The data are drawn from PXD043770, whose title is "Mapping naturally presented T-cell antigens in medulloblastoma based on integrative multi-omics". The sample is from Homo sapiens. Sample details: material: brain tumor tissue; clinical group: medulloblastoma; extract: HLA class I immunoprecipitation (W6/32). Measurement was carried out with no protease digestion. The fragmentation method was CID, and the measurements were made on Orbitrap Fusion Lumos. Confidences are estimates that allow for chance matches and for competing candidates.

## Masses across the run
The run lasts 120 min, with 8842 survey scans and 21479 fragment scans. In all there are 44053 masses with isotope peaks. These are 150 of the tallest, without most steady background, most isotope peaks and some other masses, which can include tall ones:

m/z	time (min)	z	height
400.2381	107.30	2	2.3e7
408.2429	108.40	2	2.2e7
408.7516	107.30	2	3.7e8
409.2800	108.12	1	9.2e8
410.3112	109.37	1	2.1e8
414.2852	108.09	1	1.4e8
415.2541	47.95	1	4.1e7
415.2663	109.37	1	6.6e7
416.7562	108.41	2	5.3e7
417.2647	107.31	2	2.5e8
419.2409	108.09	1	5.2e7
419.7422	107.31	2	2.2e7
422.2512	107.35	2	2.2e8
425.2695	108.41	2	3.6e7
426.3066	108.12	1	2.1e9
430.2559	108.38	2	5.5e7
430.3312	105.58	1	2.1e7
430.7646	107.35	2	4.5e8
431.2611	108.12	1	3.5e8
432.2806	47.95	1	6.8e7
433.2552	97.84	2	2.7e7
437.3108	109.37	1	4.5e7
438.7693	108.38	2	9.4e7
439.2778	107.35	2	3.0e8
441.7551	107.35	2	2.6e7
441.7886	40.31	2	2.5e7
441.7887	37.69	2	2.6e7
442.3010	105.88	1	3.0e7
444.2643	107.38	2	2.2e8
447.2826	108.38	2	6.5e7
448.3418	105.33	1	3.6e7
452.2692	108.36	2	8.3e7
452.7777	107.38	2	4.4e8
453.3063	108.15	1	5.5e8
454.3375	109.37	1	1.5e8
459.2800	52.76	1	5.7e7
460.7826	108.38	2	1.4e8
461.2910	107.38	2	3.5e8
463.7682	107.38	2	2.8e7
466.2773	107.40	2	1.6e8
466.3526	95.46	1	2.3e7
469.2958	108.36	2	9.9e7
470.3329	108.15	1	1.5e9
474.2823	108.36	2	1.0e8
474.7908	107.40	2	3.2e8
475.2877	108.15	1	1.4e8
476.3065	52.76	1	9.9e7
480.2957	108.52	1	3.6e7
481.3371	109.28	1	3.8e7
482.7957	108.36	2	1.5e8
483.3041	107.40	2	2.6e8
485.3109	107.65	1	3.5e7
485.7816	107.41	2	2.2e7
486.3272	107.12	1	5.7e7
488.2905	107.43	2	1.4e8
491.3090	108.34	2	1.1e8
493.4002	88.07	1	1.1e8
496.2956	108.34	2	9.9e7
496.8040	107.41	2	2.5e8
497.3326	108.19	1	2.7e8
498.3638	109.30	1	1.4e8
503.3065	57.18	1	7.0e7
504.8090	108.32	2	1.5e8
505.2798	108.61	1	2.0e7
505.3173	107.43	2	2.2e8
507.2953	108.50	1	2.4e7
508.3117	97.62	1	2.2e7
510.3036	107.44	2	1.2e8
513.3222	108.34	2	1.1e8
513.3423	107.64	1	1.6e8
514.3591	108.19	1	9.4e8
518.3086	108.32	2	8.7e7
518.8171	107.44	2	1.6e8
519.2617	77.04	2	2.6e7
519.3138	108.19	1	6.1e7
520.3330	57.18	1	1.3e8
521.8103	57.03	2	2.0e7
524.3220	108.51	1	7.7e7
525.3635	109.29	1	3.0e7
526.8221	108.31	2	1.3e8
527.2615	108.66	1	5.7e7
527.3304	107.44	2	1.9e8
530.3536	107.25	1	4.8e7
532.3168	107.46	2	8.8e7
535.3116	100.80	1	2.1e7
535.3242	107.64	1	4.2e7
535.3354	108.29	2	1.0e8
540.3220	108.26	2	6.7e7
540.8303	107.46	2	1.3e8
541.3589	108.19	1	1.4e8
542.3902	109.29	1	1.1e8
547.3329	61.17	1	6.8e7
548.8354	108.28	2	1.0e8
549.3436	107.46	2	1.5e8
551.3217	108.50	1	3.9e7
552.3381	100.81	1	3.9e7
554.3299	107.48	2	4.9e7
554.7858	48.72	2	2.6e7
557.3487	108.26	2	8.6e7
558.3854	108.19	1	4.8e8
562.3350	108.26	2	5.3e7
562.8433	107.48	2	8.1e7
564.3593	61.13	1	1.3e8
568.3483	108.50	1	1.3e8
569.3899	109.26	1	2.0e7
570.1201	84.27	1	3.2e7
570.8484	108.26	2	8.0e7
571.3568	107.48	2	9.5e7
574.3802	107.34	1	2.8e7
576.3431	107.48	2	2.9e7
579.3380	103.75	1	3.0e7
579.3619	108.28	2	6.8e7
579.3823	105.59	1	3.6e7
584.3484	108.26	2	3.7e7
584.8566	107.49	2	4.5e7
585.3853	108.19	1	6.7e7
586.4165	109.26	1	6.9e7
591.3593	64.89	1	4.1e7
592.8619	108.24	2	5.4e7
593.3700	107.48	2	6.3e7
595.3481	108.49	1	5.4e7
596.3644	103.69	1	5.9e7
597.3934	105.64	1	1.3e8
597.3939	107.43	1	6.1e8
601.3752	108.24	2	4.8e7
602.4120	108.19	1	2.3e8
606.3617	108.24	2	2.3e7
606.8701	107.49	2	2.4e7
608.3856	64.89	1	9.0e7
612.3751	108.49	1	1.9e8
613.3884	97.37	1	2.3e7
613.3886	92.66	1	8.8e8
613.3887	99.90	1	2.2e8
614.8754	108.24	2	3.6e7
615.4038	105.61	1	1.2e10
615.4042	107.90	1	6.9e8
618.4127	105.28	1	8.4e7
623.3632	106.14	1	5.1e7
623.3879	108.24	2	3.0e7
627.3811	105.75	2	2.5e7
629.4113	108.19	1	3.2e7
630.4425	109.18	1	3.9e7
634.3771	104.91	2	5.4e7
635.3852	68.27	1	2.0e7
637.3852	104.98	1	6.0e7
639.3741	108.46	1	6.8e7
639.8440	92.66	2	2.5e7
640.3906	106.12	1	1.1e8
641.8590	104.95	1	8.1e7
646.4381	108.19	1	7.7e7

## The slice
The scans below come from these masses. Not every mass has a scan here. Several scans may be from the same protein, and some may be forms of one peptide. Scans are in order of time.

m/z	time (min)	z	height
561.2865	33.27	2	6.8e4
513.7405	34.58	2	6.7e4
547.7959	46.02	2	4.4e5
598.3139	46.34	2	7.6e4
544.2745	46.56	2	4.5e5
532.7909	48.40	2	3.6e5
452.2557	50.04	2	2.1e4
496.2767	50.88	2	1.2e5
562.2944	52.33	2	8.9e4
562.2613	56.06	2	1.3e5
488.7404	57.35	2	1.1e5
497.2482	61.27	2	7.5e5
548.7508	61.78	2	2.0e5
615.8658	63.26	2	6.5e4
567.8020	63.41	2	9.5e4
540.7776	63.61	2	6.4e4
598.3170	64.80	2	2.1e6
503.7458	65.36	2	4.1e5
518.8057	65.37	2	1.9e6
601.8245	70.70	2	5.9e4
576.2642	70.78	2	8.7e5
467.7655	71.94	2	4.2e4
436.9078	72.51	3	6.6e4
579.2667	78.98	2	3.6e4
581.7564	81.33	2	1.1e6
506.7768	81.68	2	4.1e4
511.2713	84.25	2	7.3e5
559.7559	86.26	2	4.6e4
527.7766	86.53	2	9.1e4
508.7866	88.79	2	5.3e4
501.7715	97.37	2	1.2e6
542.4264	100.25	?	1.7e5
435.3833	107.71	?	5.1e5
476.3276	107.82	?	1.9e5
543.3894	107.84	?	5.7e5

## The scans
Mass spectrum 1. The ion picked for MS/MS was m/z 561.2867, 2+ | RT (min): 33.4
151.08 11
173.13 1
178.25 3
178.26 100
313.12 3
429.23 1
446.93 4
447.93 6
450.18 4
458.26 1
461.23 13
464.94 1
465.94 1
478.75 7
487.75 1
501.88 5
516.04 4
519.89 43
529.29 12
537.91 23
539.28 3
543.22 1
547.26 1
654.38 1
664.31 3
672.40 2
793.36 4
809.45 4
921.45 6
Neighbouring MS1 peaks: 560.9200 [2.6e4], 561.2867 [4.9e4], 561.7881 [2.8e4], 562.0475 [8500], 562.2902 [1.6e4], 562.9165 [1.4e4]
Rank 1: TVKETIHM(+15.99)F, probability 0.99
Explained peaks:
ion	m/z
y(2)+	313.12
y(3)+	450.18
y(5)+	664.31
y(6)+	793.36
y(7)+	921.45
y(7)++	461.23
b(4)+	458.26
b(6)+	672.40
b(7)+	809.45
b(8)++	478.75
y(7)-CH4SO++	429.23
b(6)-H2O+	654.38
a(2)+	173.13
prec-CH4SO++	529.29

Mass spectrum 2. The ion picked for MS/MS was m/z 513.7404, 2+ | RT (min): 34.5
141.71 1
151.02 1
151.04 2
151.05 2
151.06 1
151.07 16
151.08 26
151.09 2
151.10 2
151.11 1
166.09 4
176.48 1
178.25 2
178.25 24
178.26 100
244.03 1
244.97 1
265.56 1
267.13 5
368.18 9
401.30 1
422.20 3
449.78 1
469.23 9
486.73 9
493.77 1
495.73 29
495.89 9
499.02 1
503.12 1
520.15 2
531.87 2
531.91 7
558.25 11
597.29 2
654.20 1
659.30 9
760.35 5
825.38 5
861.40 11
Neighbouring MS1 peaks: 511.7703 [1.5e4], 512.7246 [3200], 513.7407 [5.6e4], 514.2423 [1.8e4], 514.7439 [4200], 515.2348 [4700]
Rank 1: ETAQQTTTF, probability 0.99
Explained peaks:
ion	m/z
y(1)+	166.09
y(2)+	267.13
y(3)+	368.18
y(4)+	469.23
y(5)+	597.29
b(5)+	558.25
b(6)+	659.30
b(7)+	760.35
b(8)+	861.40

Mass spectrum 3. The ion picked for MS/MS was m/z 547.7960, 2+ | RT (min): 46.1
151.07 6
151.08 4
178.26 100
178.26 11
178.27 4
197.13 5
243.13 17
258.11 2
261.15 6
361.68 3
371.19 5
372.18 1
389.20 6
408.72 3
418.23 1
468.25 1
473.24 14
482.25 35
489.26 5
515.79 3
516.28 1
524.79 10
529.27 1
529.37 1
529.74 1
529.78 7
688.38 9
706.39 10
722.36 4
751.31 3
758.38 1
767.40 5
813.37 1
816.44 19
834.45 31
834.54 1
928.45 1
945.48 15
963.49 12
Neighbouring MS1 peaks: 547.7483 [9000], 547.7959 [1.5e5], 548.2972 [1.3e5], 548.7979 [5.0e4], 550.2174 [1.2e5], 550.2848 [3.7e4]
Rank 1: EVVHQLQEI, probability 0.98
Explained peaks:
ion	m/z
y(2)+	261.15
y(3)+	389.20
y(6)+	767.40
b(6)+	706.39
b(7)+	834.45
b(8)+	963.49
b(8)++	482.25
y(2)-H2O+	243.13
y(3)-H2O+	371.19
y(3)-NH3+	372.18
b(6)-H2O+	688.38
b(7)-H2O+	816.44
b(7)-H2O++	408.72
b(8)-H2O+	945.48
b(8)-H2O++	473.24
QE internal	258.11

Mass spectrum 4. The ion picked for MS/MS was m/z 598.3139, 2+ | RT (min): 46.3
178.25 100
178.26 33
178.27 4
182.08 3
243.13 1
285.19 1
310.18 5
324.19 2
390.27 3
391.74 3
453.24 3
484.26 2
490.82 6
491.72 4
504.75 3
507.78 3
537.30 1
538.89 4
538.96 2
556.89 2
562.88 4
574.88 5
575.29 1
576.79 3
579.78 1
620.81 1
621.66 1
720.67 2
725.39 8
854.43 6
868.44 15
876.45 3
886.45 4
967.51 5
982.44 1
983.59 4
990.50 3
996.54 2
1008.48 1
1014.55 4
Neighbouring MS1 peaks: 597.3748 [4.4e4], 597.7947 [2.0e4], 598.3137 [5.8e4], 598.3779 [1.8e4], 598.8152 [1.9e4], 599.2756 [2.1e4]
Rank 1: EVIESTNLKY, probability 0.99
Explained peaks:
ion	m/z
y(1)+	182.08
y(2)+	310.18
y(4)+	537.30
y(6)+	725.39
y(7)+	854.43
y(8)+	967.51
y(8)++	484.26
b(8)+	886.45
b(9)+	1014.55
b(9)++	507.78
b(3)-H2O+	324.19
b(4)-H2O+	453.24
b(8)-H2O+	868.44
b(9)-H2O+	996.54

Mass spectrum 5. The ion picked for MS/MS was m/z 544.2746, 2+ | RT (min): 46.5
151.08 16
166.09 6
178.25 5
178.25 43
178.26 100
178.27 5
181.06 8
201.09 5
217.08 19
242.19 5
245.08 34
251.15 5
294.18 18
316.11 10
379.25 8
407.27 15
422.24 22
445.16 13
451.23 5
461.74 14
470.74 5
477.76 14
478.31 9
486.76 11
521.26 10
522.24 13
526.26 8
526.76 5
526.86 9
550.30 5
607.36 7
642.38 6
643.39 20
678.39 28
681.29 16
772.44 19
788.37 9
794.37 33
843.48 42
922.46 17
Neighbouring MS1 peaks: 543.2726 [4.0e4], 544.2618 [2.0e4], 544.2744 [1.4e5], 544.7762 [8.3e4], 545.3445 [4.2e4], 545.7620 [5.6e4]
Rank 1: DEAEVHLKF, probability 0.99
Explained peaks:
ion	m/z
y(1)+	166.09
y(2)+	294.18
y(3)+	407.27
y(5)+	643.39
y(6)+	772.44
y(7)+	843.48
y(7)++	422.24
y(8)++	486.76
b(2)+	245.08
b(3)+	316.11
b(4)+	445.16
b(6)+	681.29
b(7)+	794.37
b(8)+	922.46
b(8)++	461.74
y(8)-H2O++	477.76
a(2)+	217.08
EA internal	201.09
LK internal	242.19
HL internal	251.15
HLK internal	379.25
VHLK internal	478.31

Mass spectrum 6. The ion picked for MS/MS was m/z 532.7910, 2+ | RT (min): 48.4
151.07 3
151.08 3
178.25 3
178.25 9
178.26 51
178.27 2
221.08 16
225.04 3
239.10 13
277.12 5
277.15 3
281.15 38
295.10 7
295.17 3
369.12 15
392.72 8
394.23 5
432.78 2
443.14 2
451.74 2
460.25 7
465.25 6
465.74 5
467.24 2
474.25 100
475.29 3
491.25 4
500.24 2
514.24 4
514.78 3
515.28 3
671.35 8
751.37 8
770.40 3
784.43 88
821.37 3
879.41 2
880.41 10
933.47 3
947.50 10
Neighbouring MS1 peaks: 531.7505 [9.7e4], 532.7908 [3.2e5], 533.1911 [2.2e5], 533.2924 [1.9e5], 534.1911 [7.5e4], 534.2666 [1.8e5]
Rank 1: RLSDAQIYV, probability 0.75
Explained peaks:
ion	m/z
y(2)+	281.15
y(3)+	394.23
b(6)+	671.35
b(7)+	784.43
b(7)++	392.72
b(8)+	947.50
b(8)++	474.25
b(8)-H2O++	465.25
b(8)-NH3++	465.74
IY internal	277.15

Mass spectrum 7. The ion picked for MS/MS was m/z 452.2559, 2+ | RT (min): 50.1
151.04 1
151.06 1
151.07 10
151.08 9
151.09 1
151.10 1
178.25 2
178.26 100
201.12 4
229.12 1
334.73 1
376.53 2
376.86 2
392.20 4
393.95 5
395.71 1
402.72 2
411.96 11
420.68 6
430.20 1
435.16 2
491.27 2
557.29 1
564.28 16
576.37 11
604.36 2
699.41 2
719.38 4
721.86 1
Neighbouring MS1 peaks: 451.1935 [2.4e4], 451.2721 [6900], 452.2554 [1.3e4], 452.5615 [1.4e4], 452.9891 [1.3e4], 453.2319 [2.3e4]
Rank 1: LADLVHHV, probability 0.90
Explained peaks:
ion	m/z
y(3)+	392.20
y(4)+	491.27
y(5)+	604.36
y(6)+	719.38
y(7)++	395.71

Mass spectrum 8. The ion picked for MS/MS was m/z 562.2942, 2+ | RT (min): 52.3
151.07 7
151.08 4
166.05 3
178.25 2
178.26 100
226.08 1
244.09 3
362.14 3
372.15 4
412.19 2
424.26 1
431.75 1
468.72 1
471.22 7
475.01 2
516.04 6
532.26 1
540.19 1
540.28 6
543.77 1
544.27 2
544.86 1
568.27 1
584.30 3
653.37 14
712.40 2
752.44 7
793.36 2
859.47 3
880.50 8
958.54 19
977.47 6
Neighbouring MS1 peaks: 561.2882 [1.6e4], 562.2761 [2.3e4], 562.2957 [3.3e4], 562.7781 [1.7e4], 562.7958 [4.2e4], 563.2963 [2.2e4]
Rank 1: NEQVLKFVM(+15.99), probability 0.99
Explained peaks:
ion	m/z
y(1)+	166.05
y(3)+	412.19
y(4)+	540.28
y(5)+	653.37
y(6)+	752.44
y(7)+	880.50
b(2)+	244.09
b(3)+	372.15
b(4)+	471.22
b(5)+	584.30
b(6)+	712.40
b(7)+	859.47
b(8)+	958.54
b(2)-H2O+	226.08

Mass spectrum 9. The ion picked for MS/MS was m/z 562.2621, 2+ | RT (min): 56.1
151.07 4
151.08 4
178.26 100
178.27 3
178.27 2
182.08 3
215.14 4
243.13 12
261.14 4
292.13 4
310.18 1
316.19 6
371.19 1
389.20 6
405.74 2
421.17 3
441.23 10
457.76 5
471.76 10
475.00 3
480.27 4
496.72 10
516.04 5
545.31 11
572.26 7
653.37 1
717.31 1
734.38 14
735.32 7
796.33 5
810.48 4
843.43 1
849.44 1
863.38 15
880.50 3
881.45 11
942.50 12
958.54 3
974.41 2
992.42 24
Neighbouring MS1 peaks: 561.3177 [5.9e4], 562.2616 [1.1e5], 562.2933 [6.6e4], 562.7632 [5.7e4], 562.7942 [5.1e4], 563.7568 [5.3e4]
Rank 1: EVVDEYQEL, probability 0.99
Explained peaks:
ion	m/z
y(2)+	261.14
y(3)+	389.20
y(6)+	796.33
b(5)+	572.26
b(6)+	735.32
b(7)+	863.38
b(8)+	992.42
y(2)-H2O+	243.13
y(3)-H2O+	371.19
b(3)-H2O+	310.18
b(6)-H2O+	717.31
b(8)-H2O+	974.41
EYQ internal	421.17

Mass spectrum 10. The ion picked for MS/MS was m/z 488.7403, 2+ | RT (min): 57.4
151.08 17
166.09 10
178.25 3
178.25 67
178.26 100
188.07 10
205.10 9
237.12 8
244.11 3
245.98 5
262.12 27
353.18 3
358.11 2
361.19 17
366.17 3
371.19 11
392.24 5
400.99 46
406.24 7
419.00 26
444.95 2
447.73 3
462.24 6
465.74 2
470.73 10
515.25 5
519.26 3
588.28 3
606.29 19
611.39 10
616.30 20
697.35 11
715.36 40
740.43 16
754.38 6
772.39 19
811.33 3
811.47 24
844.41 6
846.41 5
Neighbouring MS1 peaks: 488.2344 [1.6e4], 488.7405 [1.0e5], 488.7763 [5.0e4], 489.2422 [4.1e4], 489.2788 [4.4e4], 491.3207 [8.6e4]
Rank 1: EQISGTVGW, probability 0.99
Explained peaks:
ion	m/z
y(1)+	205.10
y(2)+	262.12
y(3)+	361.19
y(4)+	462.24
y(5)+	519.26
y(6)+	606.29
b(3)+	371.19
b(5)+	515.25
b(6)+	616.30
b(7)+	715.36
b(8)+	772.39
y(2)-H2O+	244.11
y(6)-H2O+	588.28
b(3)-H2O+	353.18
b(7)-H2O+	697.35
b(8)-H2O+	754.38

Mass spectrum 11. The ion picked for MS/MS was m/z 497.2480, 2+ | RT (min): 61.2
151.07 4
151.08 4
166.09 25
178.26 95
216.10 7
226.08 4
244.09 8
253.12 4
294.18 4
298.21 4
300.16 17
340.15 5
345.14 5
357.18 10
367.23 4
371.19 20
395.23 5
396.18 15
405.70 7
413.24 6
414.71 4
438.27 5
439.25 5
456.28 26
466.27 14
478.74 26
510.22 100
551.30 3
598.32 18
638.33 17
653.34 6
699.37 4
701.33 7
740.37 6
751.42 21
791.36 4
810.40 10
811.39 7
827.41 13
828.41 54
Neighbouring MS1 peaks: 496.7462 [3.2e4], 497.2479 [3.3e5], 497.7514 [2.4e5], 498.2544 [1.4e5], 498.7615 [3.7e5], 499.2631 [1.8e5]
Rank 1: LADAINTEF, probability 0.99
Explained peaks:
ion	m/z
y(1)+	166.09
y(3)+	396.18
y(4)+	510.22
b(3)+	300.16
b(4)+	371.19
b(6)+	598.32
b(7)+	699.37
b(8)+	828.41
y(7)-H2O+	791.36
b(5)-H2O+	466.27
b(8)-H2O+	810.40
b(8)-NH3+	811.39
NT internal	216.10
NTE internal	345.14
Looks chimeric with: HTIGPFSSF, charge 2, m/z 496.75; its peaks: y(2)+ 253.12, y(3)+ 340.15, b(6)+ 653.34, b(7)+ 740.37, b(8)+ 827.41

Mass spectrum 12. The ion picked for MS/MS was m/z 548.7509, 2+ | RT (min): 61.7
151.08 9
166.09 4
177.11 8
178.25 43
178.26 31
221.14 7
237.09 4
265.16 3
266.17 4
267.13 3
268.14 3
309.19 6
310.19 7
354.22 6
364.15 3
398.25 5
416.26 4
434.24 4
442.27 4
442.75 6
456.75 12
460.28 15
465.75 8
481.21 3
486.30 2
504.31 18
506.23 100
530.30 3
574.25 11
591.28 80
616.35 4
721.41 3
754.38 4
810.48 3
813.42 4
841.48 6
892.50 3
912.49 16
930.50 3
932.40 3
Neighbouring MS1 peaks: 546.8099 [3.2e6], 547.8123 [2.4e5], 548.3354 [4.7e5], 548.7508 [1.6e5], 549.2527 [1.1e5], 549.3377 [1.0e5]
Rank 1: YEANLPENF, probability 0.90
Explained peaks:
ion	m/z
y(1)+	166.09
y(4)+	506.23
b(3)+	364.15
b(5)+	591.28
b(5)-NH3+	574.25

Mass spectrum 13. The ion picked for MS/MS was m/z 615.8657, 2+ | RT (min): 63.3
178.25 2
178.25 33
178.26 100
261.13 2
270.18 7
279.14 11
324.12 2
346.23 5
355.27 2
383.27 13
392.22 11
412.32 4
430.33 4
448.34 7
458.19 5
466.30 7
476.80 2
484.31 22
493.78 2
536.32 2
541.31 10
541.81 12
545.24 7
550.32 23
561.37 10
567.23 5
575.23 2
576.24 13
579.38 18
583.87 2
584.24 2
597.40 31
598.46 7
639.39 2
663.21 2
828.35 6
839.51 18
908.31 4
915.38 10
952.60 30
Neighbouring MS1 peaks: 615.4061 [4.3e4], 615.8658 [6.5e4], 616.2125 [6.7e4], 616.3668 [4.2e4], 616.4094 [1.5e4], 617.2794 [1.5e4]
Rank 1: VVIRGNSIIM(+15.99)L, probability 0.90
Explained peaks:
ion	m/z
y(2)+	279.14
y(3)+	392.22
b(6)+	639.39
b(8)+	839.51
b(9)+	952.60
b(9)++	476.80
b(10)++	550.32
y(2)-H2O+	261.13
b(10)-H2O++	541.31
b(10)-NH3++	541.81
prec-CH4SO++	583.87

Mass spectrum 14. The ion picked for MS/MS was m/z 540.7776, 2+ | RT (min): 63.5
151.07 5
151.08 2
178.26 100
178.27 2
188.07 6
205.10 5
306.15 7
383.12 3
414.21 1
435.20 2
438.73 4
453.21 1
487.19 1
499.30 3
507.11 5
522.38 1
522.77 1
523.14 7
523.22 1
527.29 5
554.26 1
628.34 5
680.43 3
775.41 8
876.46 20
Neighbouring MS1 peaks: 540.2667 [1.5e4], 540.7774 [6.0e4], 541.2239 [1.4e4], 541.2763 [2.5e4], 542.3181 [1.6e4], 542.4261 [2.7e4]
Rank 1: REGAITFTW, probability 0.99
Explained peaks:
ion	m/z
y(1)+	205.10
y(2)+	306.15
y(3)+	453.21
y(4)+	554.26
b(4)+	414.21
b(5)+	527.29
b(6)+	628.34
b(7)+	775.41
b(8)+	876.46
b(8)++	438.73
y(3)-H2O+	435.20
a(5)+	499.30

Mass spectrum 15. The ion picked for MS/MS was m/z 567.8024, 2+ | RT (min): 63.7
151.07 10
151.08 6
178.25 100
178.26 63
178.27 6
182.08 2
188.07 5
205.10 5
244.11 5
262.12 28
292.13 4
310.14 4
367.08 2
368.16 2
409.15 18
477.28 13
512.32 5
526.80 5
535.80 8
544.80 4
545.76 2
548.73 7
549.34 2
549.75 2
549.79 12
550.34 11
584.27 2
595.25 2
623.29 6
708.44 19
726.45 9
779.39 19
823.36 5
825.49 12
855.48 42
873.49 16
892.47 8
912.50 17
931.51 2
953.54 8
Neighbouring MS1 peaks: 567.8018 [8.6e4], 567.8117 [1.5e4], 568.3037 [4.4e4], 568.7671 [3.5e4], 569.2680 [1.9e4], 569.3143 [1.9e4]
Rank 1: ELIRTIM(+15.99)GW, probability 0.99
Explained peaks:
ion	m/z
y(1)+	205.10
y(2)+	262.12
y(3)+	409.15
y(5)+	623.29
y(6)+	779.39
y(7)+	892.47
b(4)+	512.32
b(6)+	726.45
b(7)+	873.49
y(2)-H2O+	244.11
b(6)-H2O+	708.44
b(7)-H2O+	855.48
b(8)-H2O+	912.50

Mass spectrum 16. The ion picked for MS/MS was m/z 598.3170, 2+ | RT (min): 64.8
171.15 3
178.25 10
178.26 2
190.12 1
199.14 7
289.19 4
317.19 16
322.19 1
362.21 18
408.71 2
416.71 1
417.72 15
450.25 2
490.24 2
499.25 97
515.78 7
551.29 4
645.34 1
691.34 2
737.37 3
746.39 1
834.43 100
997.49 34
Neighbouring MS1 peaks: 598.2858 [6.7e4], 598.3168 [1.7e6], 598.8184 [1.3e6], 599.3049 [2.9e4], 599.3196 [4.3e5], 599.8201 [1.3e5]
Rank 1: VVYPWTQRF, probability 0.99
Explained peaks:
ion	m/z
y(2)+	322.19
y(3)+	450.25
y(4)+	551.29
y(5)+	737.37
y(6)+	834.43
y(6)++	417.72
y(7)+	997.49
y(7)++	499.25
b(2)+	199.14
b(3)+	362.21
b(5)+	645.34
b(6)+	746.39
b(8)++	515.78
y(6)-H2O++	408.71
y(7)-H2O++	490.24
a(2)+	171.15

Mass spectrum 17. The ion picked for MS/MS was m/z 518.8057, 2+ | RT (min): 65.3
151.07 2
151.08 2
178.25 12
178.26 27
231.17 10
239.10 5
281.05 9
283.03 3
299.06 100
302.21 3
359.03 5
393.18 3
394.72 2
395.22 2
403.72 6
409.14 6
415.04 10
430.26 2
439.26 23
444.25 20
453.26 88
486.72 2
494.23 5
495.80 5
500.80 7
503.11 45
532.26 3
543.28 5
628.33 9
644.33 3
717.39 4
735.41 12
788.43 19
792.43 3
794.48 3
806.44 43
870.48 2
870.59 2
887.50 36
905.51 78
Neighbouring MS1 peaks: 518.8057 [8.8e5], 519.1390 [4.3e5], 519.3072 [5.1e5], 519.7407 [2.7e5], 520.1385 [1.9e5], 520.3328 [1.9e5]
Rank 1: EIIHEIAVL, probability 0.50; EILHEIAVL, probability 0.50
These differ only by I and L, which have the same mass.
Explained peaks under the best match:
ion	m/z
y(2)+	231.17
y(3)+	302.21
y(7)+	794.48
b(6)+	735.41
b(7)+	806.44
b(7)++	403.72
b(8)+	905.51
b(8)++	453.26
b(6)-H2O+	717.39
b(7)-H2O+	788.43
b(7)-H2O++	394.72
b(8)-H2O+	887.50
b(8)-H2O++	444.25

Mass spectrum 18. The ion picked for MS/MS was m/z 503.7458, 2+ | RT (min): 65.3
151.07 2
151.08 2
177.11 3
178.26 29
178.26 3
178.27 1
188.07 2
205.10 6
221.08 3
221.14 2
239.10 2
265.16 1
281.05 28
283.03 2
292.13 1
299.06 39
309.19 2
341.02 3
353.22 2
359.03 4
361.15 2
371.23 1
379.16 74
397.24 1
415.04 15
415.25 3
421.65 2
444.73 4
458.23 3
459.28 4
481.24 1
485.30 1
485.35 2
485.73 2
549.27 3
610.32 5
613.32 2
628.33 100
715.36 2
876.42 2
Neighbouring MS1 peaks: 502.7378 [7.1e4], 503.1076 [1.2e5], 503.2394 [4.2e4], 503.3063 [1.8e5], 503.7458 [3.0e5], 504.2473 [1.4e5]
Rank 1: ESIQGLSSW, probability 0.98
Explained peaks:
ion	m/z
y(1)+	205.10
y(2)+	292.13
y(3)+	379.16
y(5)+	549.27
b(4)+	458.23
b(6)+	628.33
b(7)+	715.36
y(3)-H2O+	361.15
b(6)-H2O+	610.32

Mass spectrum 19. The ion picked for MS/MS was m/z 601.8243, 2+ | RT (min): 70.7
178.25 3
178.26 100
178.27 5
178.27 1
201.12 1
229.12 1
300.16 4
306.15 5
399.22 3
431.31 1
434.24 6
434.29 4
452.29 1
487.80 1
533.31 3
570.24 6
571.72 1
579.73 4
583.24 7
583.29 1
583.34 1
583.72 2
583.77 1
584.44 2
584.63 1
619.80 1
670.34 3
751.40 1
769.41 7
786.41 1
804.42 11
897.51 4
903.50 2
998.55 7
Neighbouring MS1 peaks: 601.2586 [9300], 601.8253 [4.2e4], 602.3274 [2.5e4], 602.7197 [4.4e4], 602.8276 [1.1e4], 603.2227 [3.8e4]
Rank 1: DLAVGDVVKTW, probability 0.99
Explained peaks:
ion	m/z
y(2)+	306.15
y(3)+	434.24
y(4)+	533.31
y(7)+	804.42
y(8)+	903.50
b(2)+	229.12
b(3)+	300.16
b(4)+	399.22
b(7)+	670.34
b(8)+	769.41
b(9)+	897.51
b(10)+	998.55
y(7)-H2O+	786.41
b(8)-H2O+	751.40
a(2)+	201.12

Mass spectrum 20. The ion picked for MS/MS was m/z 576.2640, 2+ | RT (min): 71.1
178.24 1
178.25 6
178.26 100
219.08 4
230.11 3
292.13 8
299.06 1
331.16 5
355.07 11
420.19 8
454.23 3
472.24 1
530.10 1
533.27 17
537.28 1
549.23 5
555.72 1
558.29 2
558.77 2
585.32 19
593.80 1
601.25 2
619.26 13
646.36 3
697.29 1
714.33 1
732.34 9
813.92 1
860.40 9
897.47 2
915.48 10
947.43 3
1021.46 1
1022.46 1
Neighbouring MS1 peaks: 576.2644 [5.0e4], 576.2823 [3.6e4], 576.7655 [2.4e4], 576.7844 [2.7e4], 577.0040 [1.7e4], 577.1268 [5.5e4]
Rank 1: ESSDSLLQSW, probability 0.99
Explained peaks:
ion	m/z
y(2)+	292.13
y(3)+	420.19
y(4)+	533.27
y(5)+	646.36
b(6)+	619.26
b(7)+	732.34
b(8)+	860.40
b(9)+	947.43
b(6)-H2O+	601.25
b(7)-H2O+	714.33

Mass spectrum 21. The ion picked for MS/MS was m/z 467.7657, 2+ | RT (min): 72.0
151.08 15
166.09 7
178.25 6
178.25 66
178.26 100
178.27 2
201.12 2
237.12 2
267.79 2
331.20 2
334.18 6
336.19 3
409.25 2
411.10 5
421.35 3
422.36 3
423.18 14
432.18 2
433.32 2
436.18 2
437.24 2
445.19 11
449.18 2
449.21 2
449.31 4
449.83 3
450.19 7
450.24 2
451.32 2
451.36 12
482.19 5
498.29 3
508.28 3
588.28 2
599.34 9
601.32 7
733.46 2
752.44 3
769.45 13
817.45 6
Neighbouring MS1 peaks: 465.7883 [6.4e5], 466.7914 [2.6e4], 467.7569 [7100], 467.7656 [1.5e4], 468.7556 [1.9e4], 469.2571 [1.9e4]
Rank 1: TVLSPTAVF, probability 0.35; LSPLSATVF, probability 0.25
More than one peptide fits the precursor and some of the fragments.
Explained peaks under the best match:
ion	m/z
y(1)+	166.09
y(3)+	336.19
y(4)+	437.24
b(2)+	201.12
b(5)+	498.29
b(6)+	599.34
b(8)+	769.45

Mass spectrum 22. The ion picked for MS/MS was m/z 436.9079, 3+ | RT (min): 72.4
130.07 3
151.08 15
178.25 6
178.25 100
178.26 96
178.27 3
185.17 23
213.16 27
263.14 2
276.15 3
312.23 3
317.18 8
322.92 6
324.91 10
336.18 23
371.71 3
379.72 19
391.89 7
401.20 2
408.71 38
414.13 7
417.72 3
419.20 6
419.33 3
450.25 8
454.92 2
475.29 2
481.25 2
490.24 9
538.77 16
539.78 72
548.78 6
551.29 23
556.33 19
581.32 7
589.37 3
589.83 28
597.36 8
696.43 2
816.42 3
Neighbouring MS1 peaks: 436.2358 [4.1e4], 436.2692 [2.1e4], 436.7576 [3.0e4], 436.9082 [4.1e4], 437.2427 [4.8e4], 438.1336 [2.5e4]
Relative to scan 16, the neutral mass is about 113.08 Da heavier. Recurring here: that scan's y(3)+, y(4)+ and y(6)++. Shifted by that mass: scan 16's b(2)+ to 312.23 (b(3)+ here), b(3)+ to 475.29 (b(4)+ here).
Rank 1: LVVYPWTQRF, probability 0.99
Explained peaks:
ion	m/z
y(3)+	450.25
y(4)+	551.29
y(4)++	276.15
y(6)++	417.72
y(8)++	548.78
b(2)+	213.16
b(3)+	312.23
b(4)+	475.29
y(6)-H2O+	816.42
y(6)-H2O++	408.71
y(7)-H2O++	490.24
y(8)-H2O++	539.78
a(2)+	185.17

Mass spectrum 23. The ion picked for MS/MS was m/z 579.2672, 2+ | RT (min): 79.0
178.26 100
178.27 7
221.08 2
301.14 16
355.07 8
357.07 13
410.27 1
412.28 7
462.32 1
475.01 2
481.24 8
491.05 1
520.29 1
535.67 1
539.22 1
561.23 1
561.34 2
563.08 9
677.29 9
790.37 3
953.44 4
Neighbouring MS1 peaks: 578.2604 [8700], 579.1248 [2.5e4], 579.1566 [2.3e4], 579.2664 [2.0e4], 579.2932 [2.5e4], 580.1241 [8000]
Rank 1: DVQNGYLYW, probability 0.80
Explained peaks:
ion	m/z
y(3)+	481.24
b(6)+	677.29
b(7)+	790.37
b(8)+	953.44

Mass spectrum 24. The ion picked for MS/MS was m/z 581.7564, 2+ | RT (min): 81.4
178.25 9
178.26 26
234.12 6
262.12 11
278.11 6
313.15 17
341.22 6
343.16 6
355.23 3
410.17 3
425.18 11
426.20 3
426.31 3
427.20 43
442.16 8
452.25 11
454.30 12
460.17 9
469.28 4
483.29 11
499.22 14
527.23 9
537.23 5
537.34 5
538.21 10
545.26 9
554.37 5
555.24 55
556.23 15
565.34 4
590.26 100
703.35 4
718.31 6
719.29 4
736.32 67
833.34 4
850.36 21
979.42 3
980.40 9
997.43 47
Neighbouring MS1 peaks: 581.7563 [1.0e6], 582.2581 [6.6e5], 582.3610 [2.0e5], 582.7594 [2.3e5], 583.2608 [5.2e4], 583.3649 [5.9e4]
Rank 1: TENDIYNFF, probability 0.99
Explained peaks:
ion	m/z
y(2)+	313.15
y(3)+	427.20
y(4)+	590.26
y(5)+	703.35
b(4)+	460.17
b(6)+	736.32
b(7)+	850.36
b(8)+	997.43
y(3)-NH3+	410.17
b(4)-H2O+	442.16
b(5)-H2O+	555.24
b(5)-NH3+	556.23
b(6)-H2O+	718.31
b(6)-NH3+	719.29
b(7)-NH3+	833.34
b(8)-H2O+	979.42
b(8)-NH3+	980.40
NF-CO internal	234.12
NF internal	262.12
YN internal	278.11
NDI internal	343.16
YNF internal	425.18

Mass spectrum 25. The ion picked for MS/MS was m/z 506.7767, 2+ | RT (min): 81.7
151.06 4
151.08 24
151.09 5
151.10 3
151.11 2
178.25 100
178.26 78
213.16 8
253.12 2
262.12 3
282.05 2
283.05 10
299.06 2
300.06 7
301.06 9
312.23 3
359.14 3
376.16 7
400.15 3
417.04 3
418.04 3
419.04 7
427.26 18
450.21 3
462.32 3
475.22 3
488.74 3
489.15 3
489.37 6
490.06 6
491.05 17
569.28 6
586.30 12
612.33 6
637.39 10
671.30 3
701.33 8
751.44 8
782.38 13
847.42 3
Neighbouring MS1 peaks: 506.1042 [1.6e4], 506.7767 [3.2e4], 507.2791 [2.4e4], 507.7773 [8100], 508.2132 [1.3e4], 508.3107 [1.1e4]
Rank 1: IVVDPLNGW, probability 0.99
Explained peaks:
ion	m/z
y(2)+	262.12
y(3)+	376.16
y(5)+	586.30
y(6)+	701.33
b(2)+	213.16
b(3)+	312.23
b(4)+	427.26
b(6)+	637.39
b(7)+	751.44
y(3)-NH3+	359.14
y(5)-NH3+	569.28
y(7)-H2O+	782.38

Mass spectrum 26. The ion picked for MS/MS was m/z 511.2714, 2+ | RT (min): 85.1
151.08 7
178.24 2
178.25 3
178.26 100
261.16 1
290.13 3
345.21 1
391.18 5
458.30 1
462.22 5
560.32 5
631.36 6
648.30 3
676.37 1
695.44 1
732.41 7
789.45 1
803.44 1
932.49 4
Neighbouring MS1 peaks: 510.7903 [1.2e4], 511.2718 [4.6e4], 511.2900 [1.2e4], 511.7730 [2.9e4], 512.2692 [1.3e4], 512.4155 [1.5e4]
Rank 1: FLLWATAEA, probability 0.99
Explained peaks:
ion	m/z
y(3)+	290.13
y(4)+	391.18
y(5)+	462.22
y(6)+	648.30
b(2)+	261.16
b(4)+	560.32
b(5)+	631.36
b(6)+	732.41
b(7)+	803.44
b(8)+	932.49

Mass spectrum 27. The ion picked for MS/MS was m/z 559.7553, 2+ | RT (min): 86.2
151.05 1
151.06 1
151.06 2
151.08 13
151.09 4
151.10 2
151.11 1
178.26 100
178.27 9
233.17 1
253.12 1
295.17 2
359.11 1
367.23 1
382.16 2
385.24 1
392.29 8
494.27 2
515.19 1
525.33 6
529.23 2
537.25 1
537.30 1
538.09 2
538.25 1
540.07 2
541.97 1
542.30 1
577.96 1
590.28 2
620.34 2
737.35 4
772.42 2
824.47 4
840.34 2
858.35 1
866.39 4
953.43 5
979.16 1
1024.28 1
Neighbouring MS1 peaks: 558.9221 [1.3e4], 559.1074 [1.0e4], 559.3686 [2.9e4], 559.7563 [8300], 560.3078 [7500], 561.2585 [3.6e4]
Rank 1: FIVDDFESF, probability 0.90
Explained peaks:
ion	m/z
y(2)+	253.12
y(3)+	382.16
y(4)+	529.23
y(7)+	858.35
b(5)+	590.28
b(6)+	737.35
b(7)+	866.39
b(8)+	953.43
y(7)-H2O+	840.34
a(2)+	233.17

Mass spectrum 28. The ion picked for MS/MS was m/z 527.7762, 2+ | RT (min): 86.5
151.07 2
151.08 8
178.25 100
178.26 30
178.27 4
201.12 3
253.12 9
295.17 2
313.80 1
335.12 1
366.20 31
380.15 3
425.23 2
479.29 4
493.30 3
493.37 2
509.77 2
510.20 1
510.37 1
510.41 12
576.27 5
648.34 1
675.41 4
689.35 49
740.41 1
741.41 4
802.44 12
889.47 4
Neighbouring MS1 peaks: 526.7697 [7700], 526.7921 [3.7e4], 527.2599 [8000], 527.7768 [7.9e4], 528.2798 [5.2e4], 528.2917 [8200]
Rank 1: SEYPVILSF, probability 0.99
Explained peaks:
ion	m/z
y(2)+	253.12
y(3)+	366.20
y(4)+	479.29
y(6)+	675.41
b(3)+	380.15
b(5)+	576.27
b(6)+	689.35
b(7)+	802.44
b(8)+	889.47
LS internal	201.12

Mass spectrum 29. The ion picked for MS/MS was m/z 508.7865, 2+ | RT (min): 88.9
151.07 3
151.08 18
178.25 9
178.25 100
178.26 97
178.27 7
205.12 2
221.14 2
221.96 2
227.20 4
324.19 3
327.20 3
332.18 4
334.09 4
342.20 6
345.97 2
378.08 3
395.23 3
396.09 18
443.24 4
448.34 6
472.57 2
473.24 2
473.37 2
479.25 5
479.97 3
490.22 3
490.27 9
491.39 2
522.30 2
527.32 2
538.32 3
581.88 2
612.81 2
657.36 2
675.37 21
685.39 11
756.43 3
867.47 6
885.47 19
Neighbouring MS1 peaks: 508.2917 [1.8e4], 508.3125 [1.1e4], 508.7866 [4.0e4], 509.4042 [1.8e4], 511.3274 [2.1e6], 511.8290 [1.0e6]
Rank 1: EVIPVFAEI, probability 0.95
Explained peaks:
ion	m/z
y(3)+	332.18
y(4)+	479.25
y(6)+	675.37
b(3)+	342.20
b(5)+	538.32
b(6)+	685.39
b(7)+	756.43
b(8)+	885.47
y(6)-H2O+	657.36
b(3)-H2O+	324.19
b(8)-H2O+	867.47

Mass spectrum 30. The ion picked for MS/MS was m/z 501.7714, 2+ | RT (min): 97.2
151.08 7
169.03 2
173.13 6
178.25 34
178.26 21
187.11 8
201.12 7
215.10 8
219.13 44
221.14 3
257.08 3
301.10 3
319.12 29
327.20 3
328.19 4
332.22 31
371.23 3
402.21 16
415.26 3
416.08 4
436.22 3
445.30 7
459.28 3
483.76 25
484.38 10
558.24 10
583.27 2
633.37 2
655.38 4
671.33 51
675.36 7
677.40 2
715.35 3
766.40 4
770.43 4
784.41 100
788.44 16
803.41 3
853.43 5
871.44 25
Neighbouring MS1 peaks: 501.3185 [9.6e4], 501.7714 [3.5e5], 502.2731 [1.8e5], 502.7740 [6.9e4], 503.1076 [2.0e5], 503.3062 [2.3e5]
Rank 1: DVIDDIISL, probability 0.99
Explained peaks:
ion	m/z
y(2)+	219.13
y(3)+	332.22
y(4)+	445.30
y(6)+	675.36
y(7)+	788.44
b(2)+	215.10
b(3)+	328.19
b(5)+	558.24
b(6)+	671.33
b(7)+	784.41
b(8)+	871.44
y(2)-H2O+	201.12
y(7)-H2O+	770.43
b(7)-H2O+	766.40
b(8)-H2O+	853.43
a(2)+	187.11

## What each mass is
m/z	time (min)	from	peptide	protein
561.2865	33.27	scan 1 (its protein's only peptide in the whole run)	TVKETIHM(+15.99)F	WDTC1 (rests on one peptide)
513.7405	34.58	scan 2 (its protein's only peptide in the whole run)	ETAQQTTTF	GNB4 (rests on one peptide)
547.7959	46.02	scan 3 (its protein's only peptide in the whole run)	EVVHQLQEI	GAK (rests on one peptide)
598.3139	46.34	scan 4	EVIESTNLKY	TRRAP
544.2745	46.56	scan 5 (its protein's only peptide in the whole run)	DEAEVHLKF	GAS7 (rests on one peptide)
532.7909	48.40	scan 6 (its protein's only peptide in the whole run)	RLSDAQIYV (uncertain)	IFIT3, if the peptide is right (rests on one peptide)
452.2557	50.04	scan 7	LADLVHHV	TRRAP
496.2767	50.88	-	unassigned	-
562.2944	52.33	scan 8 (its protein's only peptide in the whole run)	NEQVLKFVM(+15.99)	INSR (or a close relative) (rests on one peptide)
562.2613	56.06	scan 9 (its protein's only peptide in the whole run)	EVVDEYQEL	EXOC1 (rests on one peptide)
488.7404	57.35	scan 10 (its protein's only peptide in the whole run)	EQISGTVGW	MEGF8 (rests on one peptide)
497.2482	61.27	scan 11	LADAINTEF	VIM
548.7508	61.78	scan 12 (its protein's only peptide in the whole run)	YEANLPENF	SMAP1 (rests on one peptide)
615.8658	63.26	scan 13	VVIRGNSIIM(+15.99)L	SNRPG
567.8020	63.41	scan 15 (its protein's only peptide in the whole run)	ELIRTIM(+15.99)GW	BAX (rests on one peptide)
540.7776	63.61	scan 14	REGAITFTW	STAT1
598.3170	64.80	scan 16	VVYPWTQRF	HBB (or a close relative)
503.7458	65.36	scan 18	ESIQGLSSW	RPRD2
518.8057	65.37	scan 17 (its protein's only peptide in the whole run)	EIIHEIAVL (I or L uncertain)	STK17A (or a close relative) (rests on one peptide)
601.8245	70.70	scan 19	DLAVGDVVKTW	FERMT3
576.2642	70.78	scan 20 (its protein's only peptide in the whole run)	ESSDSLLQSW	ETS2 (rests on one peptide)
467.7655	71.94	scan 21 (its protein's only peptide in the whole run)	TVLSPTAVF (only a guess)	AGT, if the peptide is right (rests on one peptide)
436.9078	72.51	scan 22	LVVYPWTQRF	HBB (or a close relative)
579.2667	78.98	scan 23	DVQNGYLYW (uncertain)	LRP1, if the peptide is right
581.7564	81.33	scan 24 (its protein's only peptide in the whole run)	TENDIYNFF	HNRNPH1 (or a close relative) (rests on one peptide)
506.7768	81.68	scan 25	IVVDPLNGW	LRP1
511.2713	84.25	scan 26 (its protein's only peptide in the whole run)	FLLWATAEA	GP9 (rests on one peptide)
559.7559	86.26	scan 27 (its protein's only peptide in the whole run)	FIVDDFESF	COL12A1 (rests on one peptide)
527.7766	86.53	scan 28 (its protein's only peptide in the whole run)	SEYPVILSF	PLCB4 (rests on one peptide)
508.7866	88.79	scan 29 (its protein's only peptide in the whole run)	EVIPVFAEI	ARRDC2 (rests on one peptide)
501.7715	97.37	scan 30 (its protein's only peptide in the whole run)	DVIDDIISL	MITF (rests on one peptide)
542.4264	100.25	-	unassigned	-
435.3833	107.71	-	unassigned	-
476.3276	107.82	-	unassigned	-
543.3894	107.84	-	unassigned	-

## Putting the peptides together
- Scans 4 and 7: 2 peptides of Transformation/transcription domain-associated protein (TRRAP, Q9Y4A5). These scans cover residues 379-386 and 3103-3112 of its 3859 residues.
- Scans 16 and 22: 2 peptides of Hemoglobin subunit beta (HBB, P68871). These scans cover residues 33-42 of its 147 residues. Each could also come from a close relative.